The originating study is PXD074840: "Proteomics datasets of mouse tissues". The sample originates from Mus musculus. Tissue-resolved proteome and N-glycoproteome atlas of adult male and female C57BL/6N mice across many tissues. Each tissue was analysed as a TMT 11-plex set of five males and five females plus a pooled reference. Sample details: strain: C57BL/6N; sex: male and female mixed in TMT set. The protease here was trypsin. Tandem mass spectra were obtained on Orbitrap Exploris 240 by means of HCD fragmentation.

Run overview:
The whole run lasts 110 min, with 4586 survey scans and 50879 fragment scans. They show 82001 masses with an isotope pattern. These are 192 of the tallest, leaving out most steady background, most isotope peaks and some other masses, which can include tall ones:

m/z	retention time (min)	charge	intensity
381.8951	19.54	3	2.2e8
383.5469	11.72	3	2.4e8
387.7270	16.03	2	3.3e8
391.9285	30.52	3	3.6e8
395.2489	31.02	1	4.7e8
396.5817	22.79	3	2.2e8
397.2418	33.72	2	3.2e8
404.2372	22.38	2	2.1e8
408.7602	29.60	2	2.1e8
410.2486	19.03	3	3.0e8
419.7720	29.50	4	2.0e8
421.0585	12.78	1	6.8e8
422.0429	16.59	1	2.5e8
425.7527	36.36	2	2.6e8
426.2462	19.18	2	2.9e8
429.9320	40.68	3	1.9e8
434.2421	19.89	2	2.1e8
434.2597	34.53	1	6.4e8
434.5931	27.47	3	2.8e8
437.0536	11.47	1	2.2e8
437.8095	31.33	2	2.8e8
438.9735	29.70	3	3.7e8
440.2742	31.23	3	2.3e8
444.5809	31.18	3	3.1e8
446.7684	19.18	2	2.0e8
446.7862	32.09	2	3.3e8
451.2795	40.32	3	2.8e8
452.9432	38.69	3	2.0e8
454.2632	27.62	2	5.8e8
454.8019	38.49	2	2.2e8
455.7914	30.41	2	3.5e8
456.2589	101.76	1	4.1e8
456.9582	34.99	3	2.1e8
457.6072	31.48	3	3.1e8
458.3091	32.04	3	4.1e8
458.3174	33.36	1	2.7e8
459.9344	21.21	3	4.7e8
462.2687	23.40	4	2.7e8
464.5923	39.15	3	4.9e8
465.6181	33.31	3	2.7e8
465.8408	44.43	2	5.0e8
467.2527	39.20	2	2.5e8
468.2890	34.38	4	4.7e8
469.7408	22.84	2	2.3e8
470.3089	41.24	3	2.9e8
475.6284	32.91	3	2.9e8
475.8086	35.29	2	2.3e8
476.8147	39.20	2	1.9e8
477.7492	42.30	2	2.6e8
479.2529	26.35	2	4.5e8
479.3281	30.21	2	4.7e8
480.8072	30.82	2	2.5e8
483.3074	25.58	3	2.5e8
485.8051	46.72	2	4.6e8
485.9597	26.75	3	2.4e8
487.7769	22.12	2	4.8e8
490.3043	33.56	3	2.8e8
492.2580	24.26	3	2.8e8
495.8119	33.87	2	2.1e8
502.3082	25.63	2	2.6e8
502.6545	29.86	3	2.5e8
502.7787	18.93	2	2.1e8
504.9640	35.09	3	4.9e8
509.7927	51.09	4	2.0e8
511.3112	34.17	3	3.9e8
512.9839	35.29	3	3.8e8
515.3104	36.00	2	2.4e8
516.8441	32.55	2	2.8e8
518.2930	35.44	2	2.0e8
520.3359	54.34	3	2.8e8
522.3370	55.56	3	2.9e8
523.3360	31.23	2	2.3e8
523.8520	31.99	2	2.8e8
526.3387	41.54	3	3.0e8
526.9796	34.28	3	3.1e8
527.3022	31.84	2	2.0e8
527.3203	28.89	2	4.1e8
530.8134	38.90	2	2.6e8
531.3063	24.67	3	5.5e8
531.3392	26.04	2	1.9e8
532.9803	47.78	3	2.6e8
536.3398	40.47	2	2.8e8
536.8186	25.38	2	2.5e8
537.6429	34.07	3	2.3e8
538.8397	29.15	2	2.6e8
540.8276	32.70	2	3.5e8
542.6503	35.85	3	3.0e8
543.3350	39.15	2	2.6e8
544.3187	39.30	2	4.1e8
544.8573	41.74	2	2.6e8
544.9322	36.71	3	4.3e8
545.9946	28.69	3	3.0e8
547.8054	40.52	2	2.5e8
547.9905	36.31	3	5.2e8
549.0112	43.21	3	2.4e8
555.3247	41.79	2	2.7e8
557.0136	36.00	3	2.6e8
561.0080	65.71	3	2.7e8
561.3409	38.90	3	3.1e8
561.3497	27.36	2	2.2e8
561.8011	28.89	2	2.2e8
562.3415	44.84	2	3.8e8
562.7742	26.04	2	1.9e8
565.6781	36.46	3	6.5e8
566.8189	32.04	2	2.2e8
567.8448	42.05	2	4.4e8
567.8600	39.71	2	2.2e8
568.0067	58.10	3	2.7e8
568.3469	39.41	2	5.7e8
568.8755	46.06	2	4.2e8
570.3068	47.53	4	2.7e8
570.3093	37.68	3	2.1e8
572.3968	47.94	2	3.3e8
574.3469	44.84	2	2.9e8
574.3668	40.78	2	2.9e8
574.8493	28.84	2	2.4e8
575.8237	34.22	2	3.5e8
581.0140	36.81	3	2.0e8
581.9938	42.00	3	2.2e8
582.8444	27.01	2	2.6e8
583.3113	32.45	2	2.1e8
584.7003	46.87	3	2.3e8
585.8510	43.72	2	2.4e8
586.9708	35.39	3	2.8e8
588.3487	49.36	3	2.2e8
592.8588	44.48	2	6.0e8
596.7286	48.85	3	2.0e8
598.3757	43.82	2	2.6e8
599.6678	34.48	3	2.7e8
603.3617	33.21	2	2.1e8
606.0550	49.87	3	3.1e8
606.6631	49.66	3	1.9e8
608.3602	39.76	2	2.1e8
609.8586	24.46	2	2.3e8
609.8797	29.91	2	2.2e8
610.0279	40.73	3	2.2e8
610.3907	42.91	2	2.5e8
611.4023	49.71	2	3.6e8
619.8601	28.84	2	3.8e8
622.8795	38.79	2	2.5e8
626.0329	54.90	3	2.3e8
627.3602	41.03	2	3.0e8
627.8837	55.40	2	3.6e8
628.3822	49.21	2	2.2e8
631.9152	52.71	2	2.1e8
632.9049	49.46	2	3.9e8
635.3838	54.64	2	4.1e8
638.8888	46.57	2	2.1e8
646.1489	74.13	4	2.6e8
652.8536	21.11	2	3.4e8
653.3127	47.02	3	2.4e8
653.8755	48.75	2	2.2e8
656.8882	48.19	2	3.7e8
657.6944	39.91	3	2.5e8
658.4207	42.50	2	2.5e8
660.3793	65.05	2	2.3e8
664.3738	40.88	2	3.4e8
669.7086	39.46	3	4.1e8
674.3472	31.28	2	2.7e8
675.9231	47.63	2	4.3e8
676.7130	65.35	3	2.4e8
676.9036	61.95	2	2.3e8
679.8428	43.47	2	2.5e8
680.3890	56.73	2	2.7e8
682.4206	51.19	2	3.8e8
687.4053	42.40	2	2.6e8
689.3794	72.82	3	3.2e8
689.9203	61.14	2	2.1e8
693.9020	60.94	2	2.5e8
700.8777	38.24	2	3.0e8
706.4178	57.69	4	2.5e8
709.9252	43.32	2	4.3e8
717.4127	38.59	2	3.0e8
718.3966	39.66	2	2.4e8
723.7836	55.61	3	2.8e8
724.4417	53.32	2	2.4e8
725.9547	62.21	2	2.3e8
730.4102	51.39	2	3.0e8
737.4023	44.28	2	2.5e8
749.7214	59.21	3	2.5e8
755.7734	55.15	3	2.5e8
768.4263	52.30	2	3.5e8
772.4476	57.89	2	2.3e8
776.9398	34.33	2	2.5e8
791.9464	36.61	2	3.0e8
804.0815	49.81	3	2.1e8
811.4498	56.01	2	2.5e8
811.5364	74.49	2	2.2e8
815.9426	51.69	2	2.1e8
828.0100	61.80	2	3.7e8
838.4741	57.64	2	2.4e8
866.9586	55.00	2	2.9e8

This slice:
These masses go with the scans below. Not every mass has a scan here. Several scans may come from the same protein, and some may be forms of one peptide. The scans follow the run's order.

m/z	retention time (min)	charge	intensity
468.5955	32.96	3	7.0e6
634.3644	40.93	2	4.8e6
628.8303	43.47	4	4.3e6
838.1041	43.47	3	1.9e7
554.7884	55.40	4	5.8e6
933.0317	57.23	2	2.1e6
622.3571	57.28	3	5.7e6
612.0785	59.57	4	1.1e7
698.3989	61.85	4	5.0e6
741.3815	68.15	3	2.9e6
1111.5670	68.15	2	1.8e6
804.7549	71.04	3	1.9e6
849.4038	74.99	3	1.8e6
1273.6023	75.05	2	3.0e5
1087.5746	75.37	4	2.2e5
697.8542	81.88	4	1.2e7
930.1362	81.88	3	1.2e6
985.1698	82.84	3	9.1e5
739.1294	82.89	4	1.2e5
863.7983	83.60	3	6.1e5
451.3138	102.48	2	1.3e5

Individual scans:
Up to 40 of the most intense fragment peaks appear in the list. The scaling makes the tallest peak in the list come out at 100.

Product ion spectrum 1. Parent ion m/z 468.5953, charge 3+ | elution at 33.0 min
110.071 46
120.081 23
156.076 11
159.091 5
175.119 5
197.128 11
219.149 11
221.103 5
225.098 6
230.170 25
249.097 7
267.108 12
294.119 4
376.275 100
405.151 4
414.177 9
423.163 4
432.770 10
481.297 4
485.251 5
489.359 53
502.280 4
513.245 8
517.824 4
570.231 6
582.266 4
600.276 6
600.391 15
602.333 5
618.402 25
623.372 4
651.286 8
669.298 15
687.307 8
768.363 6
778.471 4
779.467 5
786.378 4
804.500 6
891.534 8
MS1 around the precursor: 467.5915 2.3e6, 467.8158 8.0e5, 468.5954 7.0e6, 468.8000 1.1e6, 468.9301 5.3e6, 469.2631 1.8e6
Call: VFEHSSVELK(tmt), probability 99%
From: S-formylglutathione hydrolase (Esd, Q9R0P3)
Peak annotations:
110.071 46 H immonium
120.081 23 F immonium
156.076 11 unknown
159.091 5 unknown
175.119 5 unknown
197.128 11 unknown
219.149 11 a(2)
221.103 5 unknown
225.098 6 internal HS
230.170 25 whole tag
249.097 7 internal EH-H2O
267.108 12 internal EH
294.119 4 unknown
376.275 100 y(1)
405.151 4 unknown
414.177 9 internal FEH
423.163 4 unknown
432.770 10 unknown
481.297 4 unknown
485.251 5 a(4)
489.359 53 y(2)
502.280 4 unknown
513.245 8 b(4)
517.824 4 unknown
570.231 6 unknown
582.266 4 b(5)-H2O
600.276 6 b(5)
600.391 15 y(3)-H2O
602.333 5 unknown
618.402 25 y(3)
623.372 4 unknown
651.286 8 unknown
669.298 15 b(6)-H2O
687.307 8 b(6)
768.363 6 b(7)-H2O
778.471 4 unknown
779.467 5 unknown
786.378 4 b(7)
804.500 6 y(5)
891.534 8 y(6)

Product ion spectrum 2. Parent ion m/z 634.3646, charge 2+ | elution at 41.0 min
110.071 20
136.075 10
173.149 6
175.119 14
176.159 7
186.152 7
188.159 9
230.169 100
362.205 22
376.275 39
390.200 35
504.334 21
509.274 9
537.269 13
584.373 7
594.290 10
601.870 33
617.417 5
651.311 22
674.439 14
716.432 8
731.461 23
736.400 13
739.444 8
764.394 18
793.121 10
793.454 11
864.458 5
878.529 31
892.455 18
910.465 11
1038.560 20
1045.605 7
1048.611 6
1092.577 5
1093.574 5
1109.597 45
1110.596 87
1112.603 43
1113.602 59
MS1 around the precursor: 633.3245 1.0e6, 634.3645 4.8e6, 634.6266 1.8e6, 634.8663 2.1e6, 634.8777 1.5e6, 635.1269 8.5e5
Call: (tmt)-C(cam)FGGLQK(tmt), probability 99%
From: S-formylglutathione hydrolase (Esd, Q9R0P3)
Peak annotations:
110.071 20 unknown
136.075 10 unknown
173.149 6 unknown
175.119 14 unknown
176.159 7 unknown
186.152 7 unknown
188.159 9 unknown
230.169 100 whole tag
362.205 22 a(1)
376.275 39 y(1)
390.200 35 b(1)
504.334 21 y(2)
509.274 9 a(2)
537.269 13 b(2)
584.373 7 unknown
594.290 10 b(3)
601.870 33 unknown
617.417 5 y(3)
651.311 22 b(4)
674.439 14 y(4)
716.432 8 unknown
731.461 23 y(5)
736.400 13 a(5)
739.444 8 unknown
764.394 18 b(5)
793.121 10 unknown
793.454 11 unknown
864.458 5 a(6)
878.529 31 y(6)
892.455 18 b(6)
910.465 11 unknown
1038.560 20 unknown
1045.605 7 unknown
1048.611 6 unknown
1092.577 5 unknown
1093.574 5 unknown
1109.597 45 unknown
1110.596 87 unknown
1112.603 43 unknown
1113.602 59 unknown

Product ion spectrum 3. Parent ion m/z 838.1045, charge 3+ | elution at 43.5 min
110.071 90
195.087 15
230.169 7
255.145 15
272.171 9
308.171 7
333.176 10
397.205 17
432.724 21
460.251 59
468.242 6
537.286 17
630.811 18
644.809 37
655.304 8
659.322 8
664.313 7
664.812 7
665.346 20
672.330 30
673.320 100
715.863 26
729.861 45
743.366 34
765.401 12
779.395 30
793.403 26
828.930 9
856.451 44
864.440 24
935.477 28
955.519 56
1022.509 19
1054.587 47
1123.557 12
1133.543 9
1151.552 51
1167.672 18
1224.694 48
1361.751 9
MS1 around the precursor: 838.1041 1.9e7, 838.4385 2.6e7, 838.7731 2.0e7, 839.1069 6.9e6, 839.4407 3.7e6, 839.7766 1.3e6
Call: (tmt)-SGYQQAASEHGLVVIAPDTSPR, probability 99%
From: S-formylglutathione hydrolase (Esd, Q9R0P3)
Peak annotations:
110.071 90 H immonium
195.087 15 internal HG
230.169 7 whole tag
255.145 15 y(2)-NH3
272.171 9 y(2)
308.171 7 internal HGL
333.176 10 unknown
397.205 17 internal IAPD
432.724 21 unknown
460.251 59 y(4)
468.242 6 unknown
537.286 17 b(3)
630.811 18 unknown
644.809 37 b(10)(2+)
655.304 8 y(6)-NH3
659.322 8 unknown
664.313 7 b(11)-H2O(2+)
664.812 7 b(11)-NH3(2+)
665.346 20 b(4)
672.330 30 y(6)
673.320 100 b(11)(2+)
715.863 26 unknown
729.861 45 b(12)(2+)
743.366 34 y(7)
765.401 12 unknown
779.395 30 b(13)(2+)
793.403 26 b(5)
828.930 9 b(14)(2+)
856.451 44 y(8)
864.440 24 b(6)
935.477 28 b(7)
955.519 56 y(9)
1022.509 19 b(8)
1054.587 47 y(10)
1123.557 12 a(9)
1133.543 9 b(9)-H2O
1151.552 51 b(9)
1167.672 18 y(11)
1224.694 48 y(12)
1361.751 9 y(13)

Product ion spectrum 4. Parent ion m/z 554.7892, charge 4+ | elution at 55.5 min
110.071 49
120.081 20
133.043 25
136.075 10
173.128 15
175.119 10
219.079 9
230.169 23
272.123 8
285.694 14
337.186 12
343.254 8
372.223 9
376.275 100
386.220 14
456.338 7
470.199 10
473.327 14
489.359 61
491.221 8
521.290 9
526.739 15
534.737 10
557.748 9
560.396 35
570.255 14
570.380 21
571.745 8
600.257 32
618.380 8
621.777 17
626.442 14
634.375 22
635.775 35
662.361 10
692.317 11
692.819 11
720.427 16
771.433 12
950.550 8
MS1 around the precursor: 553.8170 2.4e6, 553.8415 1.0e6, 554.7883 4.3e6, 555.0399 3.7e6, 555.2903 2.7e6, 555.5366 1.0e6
Call: MSIFGHSMGGHGALIC(cam)ALK(tmt), probability 99%
From: S-formylglutathione hydrolase (Esd, Q9R0P3)
Peak annotations:
110.071 49 H immonium
120.081 20 F immonium
133.043 25 C(cam) immonium
136.075 10 unknown
173.128 15 unknown
175.119 10 unknown
219.079 9 b(2)
230.169 23 whole tag
272.123 8 unknown
285.694 14 unknown
337.186 12 unknown
343.254 8 unknown
372.223 9 unknown
376.275 100 y(1)
386.220 14 unknown
456.338 7 unknown
470.199 10 unknown
473.327 14 unknown
489.359 61 y(2)
491.221 8 unknown
521.290 9 unknown
526.739 15 unknown
534.737 10 unknown
557.748 9 unknown
560.396 35 y(3)
570.255 14 unknown
570.380 21 unknown
571.745 8 b(11)(2+)
600.257 32 b(12)(2+)
618.380 8 unknown
621.777 17 unknown
626.442 14 unknown
634.375 22 unknown
635.775 35 b(13)(2+)
662.361 10 unknown
692.317 11 b(14)(2+)
692.819 11 b(14)(2+)+i
720.427 16 y(4)
771.433 12 unknown
950.550 8 unknown

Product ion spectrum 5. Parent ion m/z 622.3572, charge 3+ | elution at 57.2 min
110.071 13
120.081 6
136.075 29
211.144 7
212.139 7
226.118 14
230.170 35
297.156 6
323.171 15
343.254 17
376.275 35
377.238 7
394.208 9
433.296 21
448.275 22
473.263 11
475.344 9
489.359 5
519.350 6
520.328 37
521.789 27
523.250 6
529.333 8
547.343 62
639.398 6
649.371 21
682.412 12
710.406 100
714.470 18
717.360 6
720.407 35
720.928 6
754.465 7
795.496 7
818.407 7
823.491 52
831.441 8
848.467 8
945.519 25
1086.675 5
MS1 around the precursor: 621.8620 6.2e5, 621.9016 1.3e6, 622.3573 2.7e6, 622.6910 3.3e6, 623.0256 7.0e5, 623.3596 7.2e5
Call: (tmt)-FAVYLPPQAESGK(tmt), probability 99%
From: S-formylglutathione hydrolase (Esd, Q9R0P3)
Peak annotations:
110.071 13 unknown
120.081 6 F immonium
136.075 29 Y immonium
211.144 7 internal LP
212.139 7 unknown
226.118 14 internal PQ
230.170 35 whole tag
297.156 6 internal PQA
323.171 15 internal PPQ
343.254 17 unknown
376.275 35 y(1)
377.238 7 b(1)
394.208 9 internal PPQA
433.296 21 y(2)
448.275 22 b(2)
473.263 11 y(7)(2+)
475.344 9 unknown
489.359 5 unknown
519.350 6 a(3)
520.328 37 y(3)
521.789 27 y(8)(2+)
523.250 6 internal PPQAE
529.333 8 b(3)-H2O
547.343 62 b(3)
639.398 6 unknown
649.371 21 y(4)
682.412 12 a(4)
710.406 100 b(4)
714.470 18 unknown
717.360 6 unknown
720.407 35 y(5)
720.928 6 unknown
754.465 7 unknown
795.496 7 a(5)
818.407 7 unknown
823.491 52 b(5)
831.441 8 y(6)-NH3
848.467 8 y(6)
945.519 25 y(7)
1086.675 5 unknown

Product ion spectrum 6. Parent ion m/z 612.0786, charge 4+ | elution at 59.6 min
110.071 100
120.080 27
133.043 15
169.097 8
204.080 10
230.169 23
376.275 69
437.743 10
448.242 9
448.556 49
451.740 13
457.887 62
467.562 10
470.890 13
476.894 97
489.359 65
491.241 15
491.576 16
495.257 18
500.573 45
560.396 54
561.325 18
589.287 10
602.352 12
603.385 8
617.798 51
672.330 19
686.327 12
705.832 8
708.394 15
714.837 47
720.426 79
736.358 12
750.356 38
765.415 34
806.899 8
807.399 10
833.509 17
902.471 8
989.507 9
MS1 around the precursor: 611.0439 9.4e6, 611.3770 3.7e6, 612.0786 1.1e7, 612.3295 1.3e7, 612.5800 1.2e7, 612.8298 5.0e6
Against scan 4, this peptide measures about 229.16 Da heavier. The peaks in common include scan 4's y(1), y(2), y(3) and y(4). Shifted by that mass, divided by the ion's charge: that scan's b(2) to 448.242, b(11)(2+) to 686.327, b(12)(2+) to 714.837, b(13)(2+) to 750.356, b(14)(2+) to 806.899.
Call: (tmt)-MSIFGHSMGGHGALIC(cam)ALK(tmt), probability 99%
From: S-formylglutathione hydrolase (Esd, Q9R0P3)
Peak annotations:
110.071 100 H immonium
120.080 27 F immonium
133.043 15 C(cam) immonium
169.097 8 unknown
204.080 10 unknown
230.169 23 whole tag
376.275 69 y(1)
437.743 10 unknown
448.242 9 b(2)
448.556 49 unknown
451.740 13 b(6)(2+)
457.887 62 b(11)(3+)
467.562 10 unknown
470.890 13 unknown
476.894 97 b(12)(3+)
489.359 65 y(2)
491.241 15 unknown
491.576 16 unknown
495.257 18 b(7)(2+)
500.573 45 b(13)(3+)
560.396 54 y(3)
561.325 18 b(3)
589.287 10 b(9)(2+)
602.352 12 unknown
603.385 8 unknown
617.798 51 b(10)(2+)
672.330 19 unknown
686.327 12 b(11)(2+)
705.832 8 b(12)-H2O(2+)
708.394 15 b(4)
714.837 47 b(12)(2+)
720.426 79 y(4)
736.358 12 unknown
750.356 38 b(13)(2+)
765.415 34 b(5)
806.899 8 b(14)(2+)
807.399 10 b(14)(2+)+i
833.509 17 y(5)
902.471 8 b(6)
989.507 9 b(7)

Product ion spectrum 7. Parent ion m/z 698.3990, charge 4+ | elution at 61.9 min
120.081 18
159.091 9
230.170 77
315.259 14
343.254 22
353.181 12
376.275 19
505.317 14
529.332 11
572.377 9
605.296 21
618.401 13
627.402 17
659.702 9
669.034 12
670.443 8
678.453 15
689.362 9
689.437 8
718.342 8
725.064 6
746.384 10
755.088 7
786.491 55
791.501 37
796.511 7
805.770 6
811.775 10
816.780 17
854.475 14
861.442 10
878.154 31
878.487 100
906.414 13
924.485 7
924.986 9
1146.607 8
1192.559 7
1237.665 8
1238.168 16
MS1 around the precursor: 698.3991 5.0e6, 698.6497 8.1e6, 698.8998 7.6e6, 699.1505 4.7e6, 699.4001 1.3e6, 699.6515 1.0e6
Call: (tmt)-LWC(cam)GC(cam)FRPELVK(tmt)PALEK(tmt), probability 99%
From: a variant or close relative of Aldo-keto reductase family 1 member C13 (Akr1c13, Q8VC28)
Peak annotations:
120.081 18 F immonium
159.091 9 W immonium
230.170 77 whole tag
315.259 14 a(1)
343.254 22 b(1)
353.181 12 unknown
376.275 19 y(1)
505.317 14 y(2)
529.332 11 b(2)
572.377 9 y(6)(2+)
605.296 21 b(7)(2+)
618.401 13 y(3)
627.402 17 unknown
659.702 9 unknown
669.034 12 b(12)(3+)
670.443 8 unknown
678.453 15 y(8)(2+)
689.362 9 b(3)
689.437 8 y(4)
718.342 8 b(9)(2+)
725.064 6 b(14)(3+)
746.384 10 b(4)
755.088 7 unknown
786.491 55 y(5)
791.501 37 y(10)(2+)
796.511 7 internal PELVK(tmt)
805.770 6 b(16)(3+)
811.775 10 unknown
816.780 17 y(16)(3+)
854.475 14 unknown
861.442 10 unknown
878.154 31 unknown
878.487 100 unknown
906.414 13 b(5)
924.485 7 unknown
924.986 9 unknown
1146.607 8 unknown
1192.559 7 b(7)-NH3
1237.665 8 unknown
1238.168 16 unknown

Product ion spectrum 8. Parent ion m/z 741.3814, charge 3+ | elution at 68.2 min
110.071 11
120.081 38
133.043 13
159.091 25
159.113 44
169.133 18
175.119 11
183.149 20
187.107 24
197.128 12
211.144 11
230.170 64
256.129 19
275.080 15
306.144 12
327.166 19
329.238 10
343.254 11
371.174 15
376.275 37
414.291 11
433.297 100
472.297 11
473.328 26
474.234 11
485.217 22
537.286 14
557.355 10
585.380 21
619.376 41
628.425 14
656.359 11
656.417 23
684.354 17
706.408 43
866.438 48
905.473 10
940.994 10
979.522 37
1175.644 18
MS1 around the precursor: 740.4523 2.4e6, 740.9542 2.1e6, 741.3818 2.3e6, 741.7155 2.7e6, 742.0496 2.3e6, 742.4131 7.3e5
Call: SVSAFAPIC(cam)NPVLC(cam)SWGK(tmt), probability 90%
From: S-formylglutathione hydrolase (Esd, Q9R0P3)
Peak annotations:
110.071 11 unknown
120.081 38 F immonium
133.043 13 C(cam) immonium
159.091 25 W immonium
159.113 44 a(2)
169.133 18 internal PV-CO
175.119 11 unknown
183.149 20 internal PI-CO
187.107 24 b(2)
197.128 12 internal PV
211.144 11 internal PI
230.170 64 whole tag
256.129 19 b(3)-H2O
275.080 15 internal C(cam)N
306.144 12 internal SAF
327.166 19 b(4)-H2O
329.238 10 unknown
343.254 11 unknown
371.174 15 internal PIC(cam)
376.275 37 y(1)
414.291 11 unknown
433.297 100 y(2)
472.297 11 unknown
473.328 26 unknown
474.234 11 b(5)-H2O
485.217 22 internal PIC(cam)N
537.286 14 unknown
557.355 10 unknown
585.380 21 unknown
619.376 41 y(3)
628.425 14 unknown
656.359 11 unknown
656.417 23 unknown
684.354 17 unknown
706.408 43 y(4)
866.438 48 y(5)
905.473 10 unknown
940.994 10 unknown
979.522 37 y(6)
1175.644 18 y(8)

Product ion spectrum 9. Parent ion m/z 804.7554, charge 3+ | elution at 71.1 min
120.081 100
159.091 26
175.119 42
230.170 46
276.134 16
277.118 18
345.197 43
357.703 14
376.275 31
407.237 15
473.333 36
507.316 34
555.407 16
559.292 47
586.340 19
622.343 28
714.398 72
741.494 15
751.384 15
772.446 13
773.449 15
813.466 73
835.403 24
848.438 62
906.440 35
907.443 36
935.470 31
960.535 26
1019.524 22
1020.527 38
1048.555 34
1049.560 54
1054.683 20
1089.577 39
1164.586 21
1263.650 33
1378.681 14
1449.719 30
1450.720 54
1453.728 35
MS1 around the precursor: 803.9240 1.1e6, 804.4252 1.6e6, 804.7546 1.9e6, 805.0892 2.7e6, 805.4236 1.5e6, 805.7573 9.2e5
Call: (tmt)-ENLQVFEFQLSPEDMK(tmt), probability 99%
From: a variant or close relative of Aldo-keto reductase family 1 member C13 (Akr1c13, Q8VC28)
Peak annotations:
120.081 100 F immonium
159.091 26 unknown
175.119 42 unknown
230.170 46 whole tag
276.134 16 internal FQ
277.118 18 internal FE
345.197 43 unknown
357.703 14 unknown
376.275 31 y(1)
407.237 15 unknown
473.333 36 unknown
507.316 34 y(2)
555.407 16 unknown
559.292 47 unknown
586.340 19 b(3)
622.343 28 y(3)
714.398 72 b(4)
741.494 15 unknown
751.384 15 y(4)
772.446 13 unknown
773.449 15 unknown
813.466 73 b(5)
835.403 24 unknown
848.438 62 y(5)
906.440 35 unknown
907.443 36 unknown
935.470 31 y(6)
960.535 26 b(6)
1019.524 22 unknown
1020.527 38 unknown
1048.555 34 y(7)
1049.560 54 unknown
1054.683 20 unknown
1089.577 39 b(7)
1164.586 21 unknown
1263.650 33 unknown
1378.681 14 unknown
1449.719 30 unknown
1450.720 54 unknown
1453.728 35 unknown
Another precursor seems to contribute: (tmt)-DVDFEAIWGAVR (2+), giving y(1) at 175.119, b(3) at 559.292, y(7) at 772.446, b(5) at 835.403, b(6) at 906.440, b(7) at 1019.524

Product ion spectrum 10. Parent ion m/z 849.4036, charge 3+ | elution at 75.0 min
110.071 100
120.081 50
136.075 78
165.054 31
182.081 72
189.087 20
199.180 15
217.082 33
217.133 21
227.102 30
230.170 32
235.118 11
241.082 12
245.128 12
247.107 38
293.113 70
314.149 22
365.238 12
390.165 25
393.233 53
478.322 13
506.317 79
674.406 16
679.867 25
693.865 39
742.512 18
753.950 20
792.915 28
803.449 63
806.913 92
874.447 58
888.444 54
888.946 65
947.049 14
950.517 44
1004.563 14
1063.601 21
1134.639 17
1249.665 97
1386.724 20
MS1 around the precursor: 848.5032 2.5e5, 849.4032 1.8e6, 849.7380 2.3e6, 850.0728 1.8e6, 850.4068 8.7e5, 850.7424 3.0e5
Call: (tmt)-YLPAEFLADHPEYPFSEEY, probability 99%
From: a variant or close relative of Aldo-keto reductase family 1 member C13 (Akr1c13, Q8VC28)
Peak annotations:
110.071 100 H immonium
120.081 50 F immonium
136.075 78 Y immonium
165.054 31 unknown
182.081 72 y(1)
189.087 20 internal SE-CO
199.180 15 unknown
217.082 33 internal SE
217.133 21 internal PF-CO
227.102 30 internal PE
230.170 32 whole tag
235.118 11 internal HP
241.082 12 unknown
245.128 12 internal PF
247.107 38 unknown
293.113 70 y(2)-H2O
314.149 22 unknown
365.238 12 a(1)
390.165 25 internal PEY
393.233 53 b(1)
478.322 13 a(2)
506.317 79 b(2)
674.406 16 b(4)
679.867 25 unknown
693.865 39 b(10)(2+)
742.512 18 unknown
753.950 20 unknown
792.915 28 unknown
803.449 63 b(5)
806.913 92 b(12)(2+)
874.447 58 unknown
888.444 54 b(13)(2+)
888.946 65 b(13)(2+)+i
947.049 14 unknown
950.517 44 b(6)
1004.563 14 unknown
1063.601 21 b(7)
1134.639 17 b(8)
1249.665 97 b(9)
1386.724 20 b(10)

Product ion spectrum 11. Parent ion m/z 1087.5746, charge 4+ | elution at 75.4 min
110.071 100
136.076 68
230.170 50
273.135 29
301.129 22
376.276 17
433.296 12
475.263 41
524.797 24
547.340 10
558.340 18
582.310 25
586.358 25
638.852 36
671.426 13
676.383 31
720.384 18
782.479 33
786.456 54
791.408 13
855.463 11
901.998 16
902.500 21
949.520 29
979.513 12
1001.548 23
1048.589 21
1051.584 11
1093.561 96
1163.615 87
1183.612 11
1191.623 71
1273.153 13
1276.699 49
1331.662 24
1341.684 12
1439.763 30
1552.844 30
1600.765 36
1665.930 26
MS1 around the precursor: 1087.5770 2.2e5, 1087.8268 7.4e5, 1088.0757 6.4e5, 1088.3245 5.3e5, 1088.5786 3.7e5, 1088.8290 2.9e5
Call: (tmt)-SLQLDYVDLYLIHYPVPMK(tmt)PGDNESPLDENGK(tmt), probability 99%
From: a variant or close relative of Aldo-keto reductase family 1 member C13 (Akr1c13, Q8VC28)
Peak annotations:
110.071 100 H immonium
136.076 68 Y immonium
230.170 50 whole tag
273.135 29 internal HY-CO
301.129 22 internal HY
376.276 17 y(1)
433.296 12 y(2)
475.263 41 unknown
524.797 24 unknown
547.340 10 y(3)
558.340 18 b(3)
582.310 25 unknown
586.358 25 internal PMK(tmt)
638.852 36 unknown
671.426 13 b(4)
676.383 31 y(4)
720.384 18 unknown
782.479 33 internal PVPMK(tmt)
786.456 54 b(5)
791.408 13 y(5)
855.463 11 internal PMK(tmt)PGD
901.998 16 b(13)(2+)
902.500 21 b(13)(2+)+i
949.520 29 b(6)
979.513 12 y(14)(2+)
1001.548 23 y(7)
1048.589 21 b(7)
1051.584 11 unknown
1093.561 96 y(16)(2+)
1163.615 87 b(8)
1183.612 11 unknown
1191.623 71 y(18)(2+)
1273.153 13 y(19)(2+)
1276.699 49 b(9)
1331.662 24 y(10)
1341.684 12 y(20)(2+)
1439.763 30 b(10)
1552.844 30 b(11)
1600.765 36 y(13)
1665.930 26 b(12)

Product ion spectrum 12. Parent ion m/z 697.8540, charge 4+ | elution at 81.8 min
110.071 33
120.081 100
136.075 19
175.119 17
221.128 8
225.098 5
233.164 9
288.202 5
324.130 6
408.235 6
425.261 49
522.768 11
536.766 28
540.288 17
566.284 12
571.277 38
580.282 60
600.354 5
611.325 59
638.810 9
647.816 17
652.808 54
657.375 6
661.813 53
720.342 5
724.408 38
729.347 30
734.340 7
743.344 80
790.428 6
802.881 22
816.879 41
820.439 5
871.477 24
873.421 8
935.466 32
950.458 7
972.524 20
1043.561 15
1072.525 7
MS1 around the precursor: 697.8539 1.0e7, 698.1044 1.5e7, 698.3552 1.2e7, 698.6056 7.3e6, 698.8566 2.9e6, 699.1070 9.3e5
Call: (tmt)-LQEGYDHSYYFIATFIADHIR, probability 99%
From: S-formylglutathione hydrolase (Esd, Q9R0P3)
Peak annotations:
110.071 33 H immonium
120.081 100 F immonium
136.075 19 Y immonium
175.119 17 y(1)
221.128 8 unknown
225.098 5 internal HS
233.164 9 unknown
288.202 5 y(2)
324.130 6 internal ADH
408.235 6 y(3)-NH3
425.261 49 y(3)
522.768 11 unknown
536.766 28 b(7)(2+)
540.288 17 y(4)
566.284 12 unknown
571.277 38 b(8)-H2O(2+)
580.282 60 b(8)(2+)
600.354 5 b(3)
611.325 59 y(5)
638.810 9 unknown
647.816 17 unknown
652.808 54 b(9)-H2O(2+)
657.375 6 b(4)
661.813 53 b(9)(2+)
720.342 5 unknown
724.408 38 y(6)
729.347 30 unknown
734.340 7 b(10)-H2O(2+)
743.344 80 b(10)(2+)
790.428 6 unknown
802.881 22 unknown
816.879 41 b(11)(2+)
820.439 5 b(5)
871.477 24 y(7)
873.421 8 b(12)(2+)
935.466 32 b(6)
950.458 7 b(14)-H2O(2+)
972.524 20 y(8)
1043.561 15 y(9)
1072.525 7 b(7)

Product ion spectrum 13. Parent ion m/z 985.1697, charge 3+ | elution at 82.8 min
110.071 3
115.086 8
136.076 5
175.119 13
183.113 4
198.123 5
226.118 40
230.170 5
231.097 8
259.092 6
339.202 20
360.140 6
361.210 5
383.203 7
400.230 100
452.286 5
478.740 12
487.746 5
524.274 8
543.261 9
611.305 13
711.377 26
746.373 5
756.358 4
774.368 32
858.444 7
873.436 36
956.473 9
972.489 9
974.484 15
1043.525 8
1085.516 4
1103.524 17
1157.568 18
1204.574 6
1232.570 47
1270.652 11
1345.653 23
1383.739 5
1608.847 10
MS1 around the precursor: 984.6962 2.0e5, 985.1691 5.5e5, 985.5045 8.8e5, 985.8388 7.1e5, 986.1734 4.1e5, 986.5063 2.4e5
Call: (tmt)-MYSYVTEELPQLINANFPVDPQR, probability 99%
From: S-formylglutathione hydrolase (Esd, Q9R0P3)
Peak annotations:
110.071 3 unknown
115.086 8 unknown
136.076 5 Y immonium
175.119 13 y(1)
183.113 4 unknown
198.123 5 internal PQ-CO
226.118 40 internal PQ
230.170 5 whole tag
231.097 8 internal TE
259.092 6 internal EE
339.202 20 internal LPQ
360.140 6 internal TEE
361.210 5 b(1)
383.203 7 y(3)-NH3
400.230 100 y(3)
452.286 5 internal LPQL
478.740 12 unknown
487.746 5 unknown
524.274 8 b(2)
543.261 9 unknown
611.305 13 b(3)
711.377 26 y(6)
746.373 5 a(4)
756.358 4 b(4)-H2O
774.368 32 b(4)
858.444 7 y(7)
873.436 36 b(5)
956.473 9 b(6)-H2O
972.489 9 y(8)
974.484 15 b(6)
1043.525 8 y(9)
1085.516 4 b(7)-H2O
1103.524 17 b(7)
1157.568 18 y(10)
1204.574 6 a(8)
1232.570 47 b(8)
1270.652 11 y(11)
1345.653 23 b(9)
1383.739 5 y(12)
1608.847 10 y(14)

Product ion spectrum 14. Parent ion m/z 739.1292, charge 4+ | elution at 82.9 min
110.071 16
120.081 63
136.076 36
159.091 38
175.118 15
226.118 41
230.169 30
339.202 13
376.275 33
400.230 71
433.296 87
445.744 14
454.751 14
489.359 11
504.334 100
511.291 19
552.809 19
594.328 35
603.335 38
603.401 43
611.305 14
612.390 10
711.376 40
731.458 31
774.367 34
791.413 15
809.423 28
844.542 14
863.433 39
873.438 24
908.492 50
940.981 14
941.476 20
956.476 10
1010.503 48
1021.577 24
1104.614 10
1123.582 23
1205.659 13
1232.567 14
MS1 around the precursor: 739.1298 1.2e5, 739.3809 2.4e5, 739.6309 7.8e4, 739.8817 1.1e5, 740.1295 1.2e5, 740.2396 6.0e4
The same neutral mass as scan 13, at another charge and at about the same time. Shared peaks include scan 13's b(3), b(4), b(5), b(8), y(1), y(3) and y(6).
Call: (tmt)-MYSYVTEELPQLINANFPVDPQR, probability 90%
From: S-formylglutathione hydrolase (Esd, Q9R0P3)
Peak annotations:
110.071 16 unknown
120.081 63 F immonium
136.076 36 Y immonium
159.091 38 unknown
175.118 15 y(1)
226.118 41 unknown
230.169 30 whole tag
339.202 13 internal LPQ
376.275 33 unknown
400.230 71 y(3)
433.296 87 unknown
445.744 14 unknown
454.751 14 unknown
489.359 11 unknown
504.334 100 unknown
511.291 19 unknown
552.809 19 unknown
594.328 35 unknown
603.335 38 unknown
603.401 43 unknown
611.305 14 b(3)
612.390 10 unknown
711.376 40 y(6)
731.458 31 unknown
774.367 34 b(4)
791.413 15 unknown
809.423 28 unknown
844.542 14 unknown
863.433 39 unknown
873.438 24 b(5)
908.492 50 unknown
940.981 14 unknown
941.476 20 unknown
956.476 10 b(6)-H2O
1010.503 48 unknown
1021.577 24 unknown
1104.614 10 unknown
1123.582 23 unknown
1205.659 13 unknown
1232.567 14 b(8)

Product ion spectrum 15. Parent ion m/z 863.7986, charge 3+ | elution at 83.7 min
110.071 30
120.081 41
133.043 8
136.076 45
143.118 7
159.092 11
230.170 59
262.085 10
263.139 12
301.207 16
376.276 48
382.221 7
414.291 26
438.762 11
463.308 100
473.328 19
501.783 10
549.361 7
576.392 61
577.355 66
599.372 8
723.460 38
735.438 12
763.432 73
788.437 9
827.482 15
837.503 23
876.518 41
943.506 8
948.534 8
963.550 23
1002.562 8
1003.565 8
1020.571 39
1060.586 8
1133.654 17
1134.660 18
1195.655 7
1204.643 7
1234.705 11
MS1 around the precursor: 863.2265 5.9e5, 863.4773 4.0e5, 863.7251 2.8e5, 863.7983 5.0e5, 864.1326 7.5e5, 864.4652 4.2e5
Call: (tmt)-ALYWLSGLTC(cam)TEQNFISK(tmt), probability 99%
From: S-formylglutathione hydrolase (Esd, Q9R0P3)
Peak annotations:
110.071 30 unknown
120.081 41 F immonium
133.043 8 C(cam) immonium
136.076 45 Y immonium
143.118 7 unknown
159.092 11 W immonium
230.170 59 whole tag
262.085 10 internal TC(cam)
263.139 12 unknown
301.207 16 b(1)
376.276 48 y(1)
382.221 7 unknown
414.291 26 b(2)
438.762 11 unknown
463.308 100 y(2)
473.328 19 unknown
501.783 10 unknown
549.361 7 a(3)
576.392 61 y(3)
577.355 66 b(3)
599.372 8 unknown
723.460 38 y(4)
735.438 12 a(4)
763.432 73 b(4)
788.437 9 unknown
827.482 15 unknown
837.503 23 y(5)
876.518 41 b(5)
943.506 8 unknown
948.534 8 y(6)-NH3
963.550 23 b(6)
1002.562 8 b(7)-H2O
1003.565 8 b(7)-H2O+i
1020.571 39 b(7)
1060.586 8 unknown
1133.654 17 b(8)
1134.660 18 b(8)+i
1195.655 7 y(8)
1204.643 7 unknown
1234.705 11 b(9)

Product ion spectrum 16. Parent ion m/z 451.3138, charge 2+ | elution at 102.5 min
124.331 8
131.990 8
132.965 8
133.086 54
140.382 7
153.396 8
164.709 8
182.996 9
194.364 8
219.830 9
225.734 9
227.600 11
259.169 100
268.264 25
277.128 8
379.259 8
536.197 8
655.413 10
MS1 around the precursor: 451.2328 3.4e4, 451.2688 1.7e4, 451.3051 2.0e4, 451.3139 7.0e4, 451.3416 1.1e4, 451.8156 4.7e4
Call: unidentified

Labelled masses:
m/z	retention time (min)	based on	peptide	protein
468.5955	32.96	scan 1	VFEHSSVELK(tmt)	Esd
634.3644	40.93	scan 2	(tmt)-C(cam)FGGLQK(tmt)	Esd
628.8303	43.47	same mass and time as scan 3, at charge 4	(tmt)-SGYQQAASEHGLVVIAPDTSPR	Esd
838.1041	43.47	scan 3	(tmt)-SGYQQAASEHGLVVIAPDTSPR	Esd
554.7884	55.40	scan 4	MSIFGHSMGGHGALIC(cam)ALK(tmt)	Esd
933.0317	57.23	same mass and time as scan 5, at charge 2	(tmt)-FAVYLPPQAESGK(tmt)	Esd
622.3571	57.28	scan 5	(tmt)-FAVYLPPQAESGK(tmt)	Esd
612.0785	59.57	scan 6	(tmt)-MSIFGHSMGGHGALIC(cam)ALK(tmt)	Esd
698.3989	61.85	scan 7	(tmt)-LWC(cam)GC(cam)FRPELVK(tmt)PALEK(tmt)	a variant or close relative of Akr1c13
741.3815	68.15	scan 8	SVSAFAPIC(cam)NPVLC(cam)SWGK(tmt)	Esd
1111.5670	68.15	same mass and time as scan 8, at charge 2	SVSAFAPIC(cam)NPVLC(cam)SWGK(tmt)	Esd
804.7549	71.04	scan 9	(tmt)-ENLQVFEFQLSPEDMK(tmt)	a variant or close relative of Akr1c13
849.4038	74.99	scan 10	(tmt)-YLPAEFLADHPEYPFSEEY	a variant or close relative of Akr1c13
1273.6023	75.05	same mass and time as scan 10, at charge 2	(tmt)-YLPAEFLADHPEYPFSEEY	a variant or close relative of Akr1c13
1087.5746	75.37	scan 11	(tmt)-SLQLDYVDLYLIHYPVPMK(tmt)PGDNESPLDENGK(tmt)	a variant or close relative of Akr1c13
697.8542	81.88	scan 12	(tmt)-LQEGYDHSYYFIATFIADHIR	Esd
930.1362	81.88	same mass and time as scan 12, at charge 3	(tmt)-LQEGYDHSYYFIATFIADHIR	Esd
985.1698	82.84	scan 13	(tmt)-MYSYVTEELPQLINANFPVDPQR	Esd
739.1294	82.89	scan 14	(tmt)-MYSYVTEELPQLINANFPVDPQR	Esd
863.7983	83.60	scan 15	(tmt)-ALYWLSGLTC(cam)TEQNFISK(tmt)	Esd
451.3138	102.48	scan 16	unlabelled	-

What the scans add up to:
- Scans 1, 2, 3, 4, 5, 6, 8, 12, 13, 14 and 15: 9 peptides of S-formylglutathione hydrolase (Esd, Q9R0P3). These scans cover residues 11-27, 32-44, 47-86, 120-161, 168-185 and 254-274 of its 282 residues.
- Scans 7, 9, 10 and 11: 4 peptides of Aldo-keto reductase family 1 member C13 (Akr1c13, Q8VC28) or of its close relatives.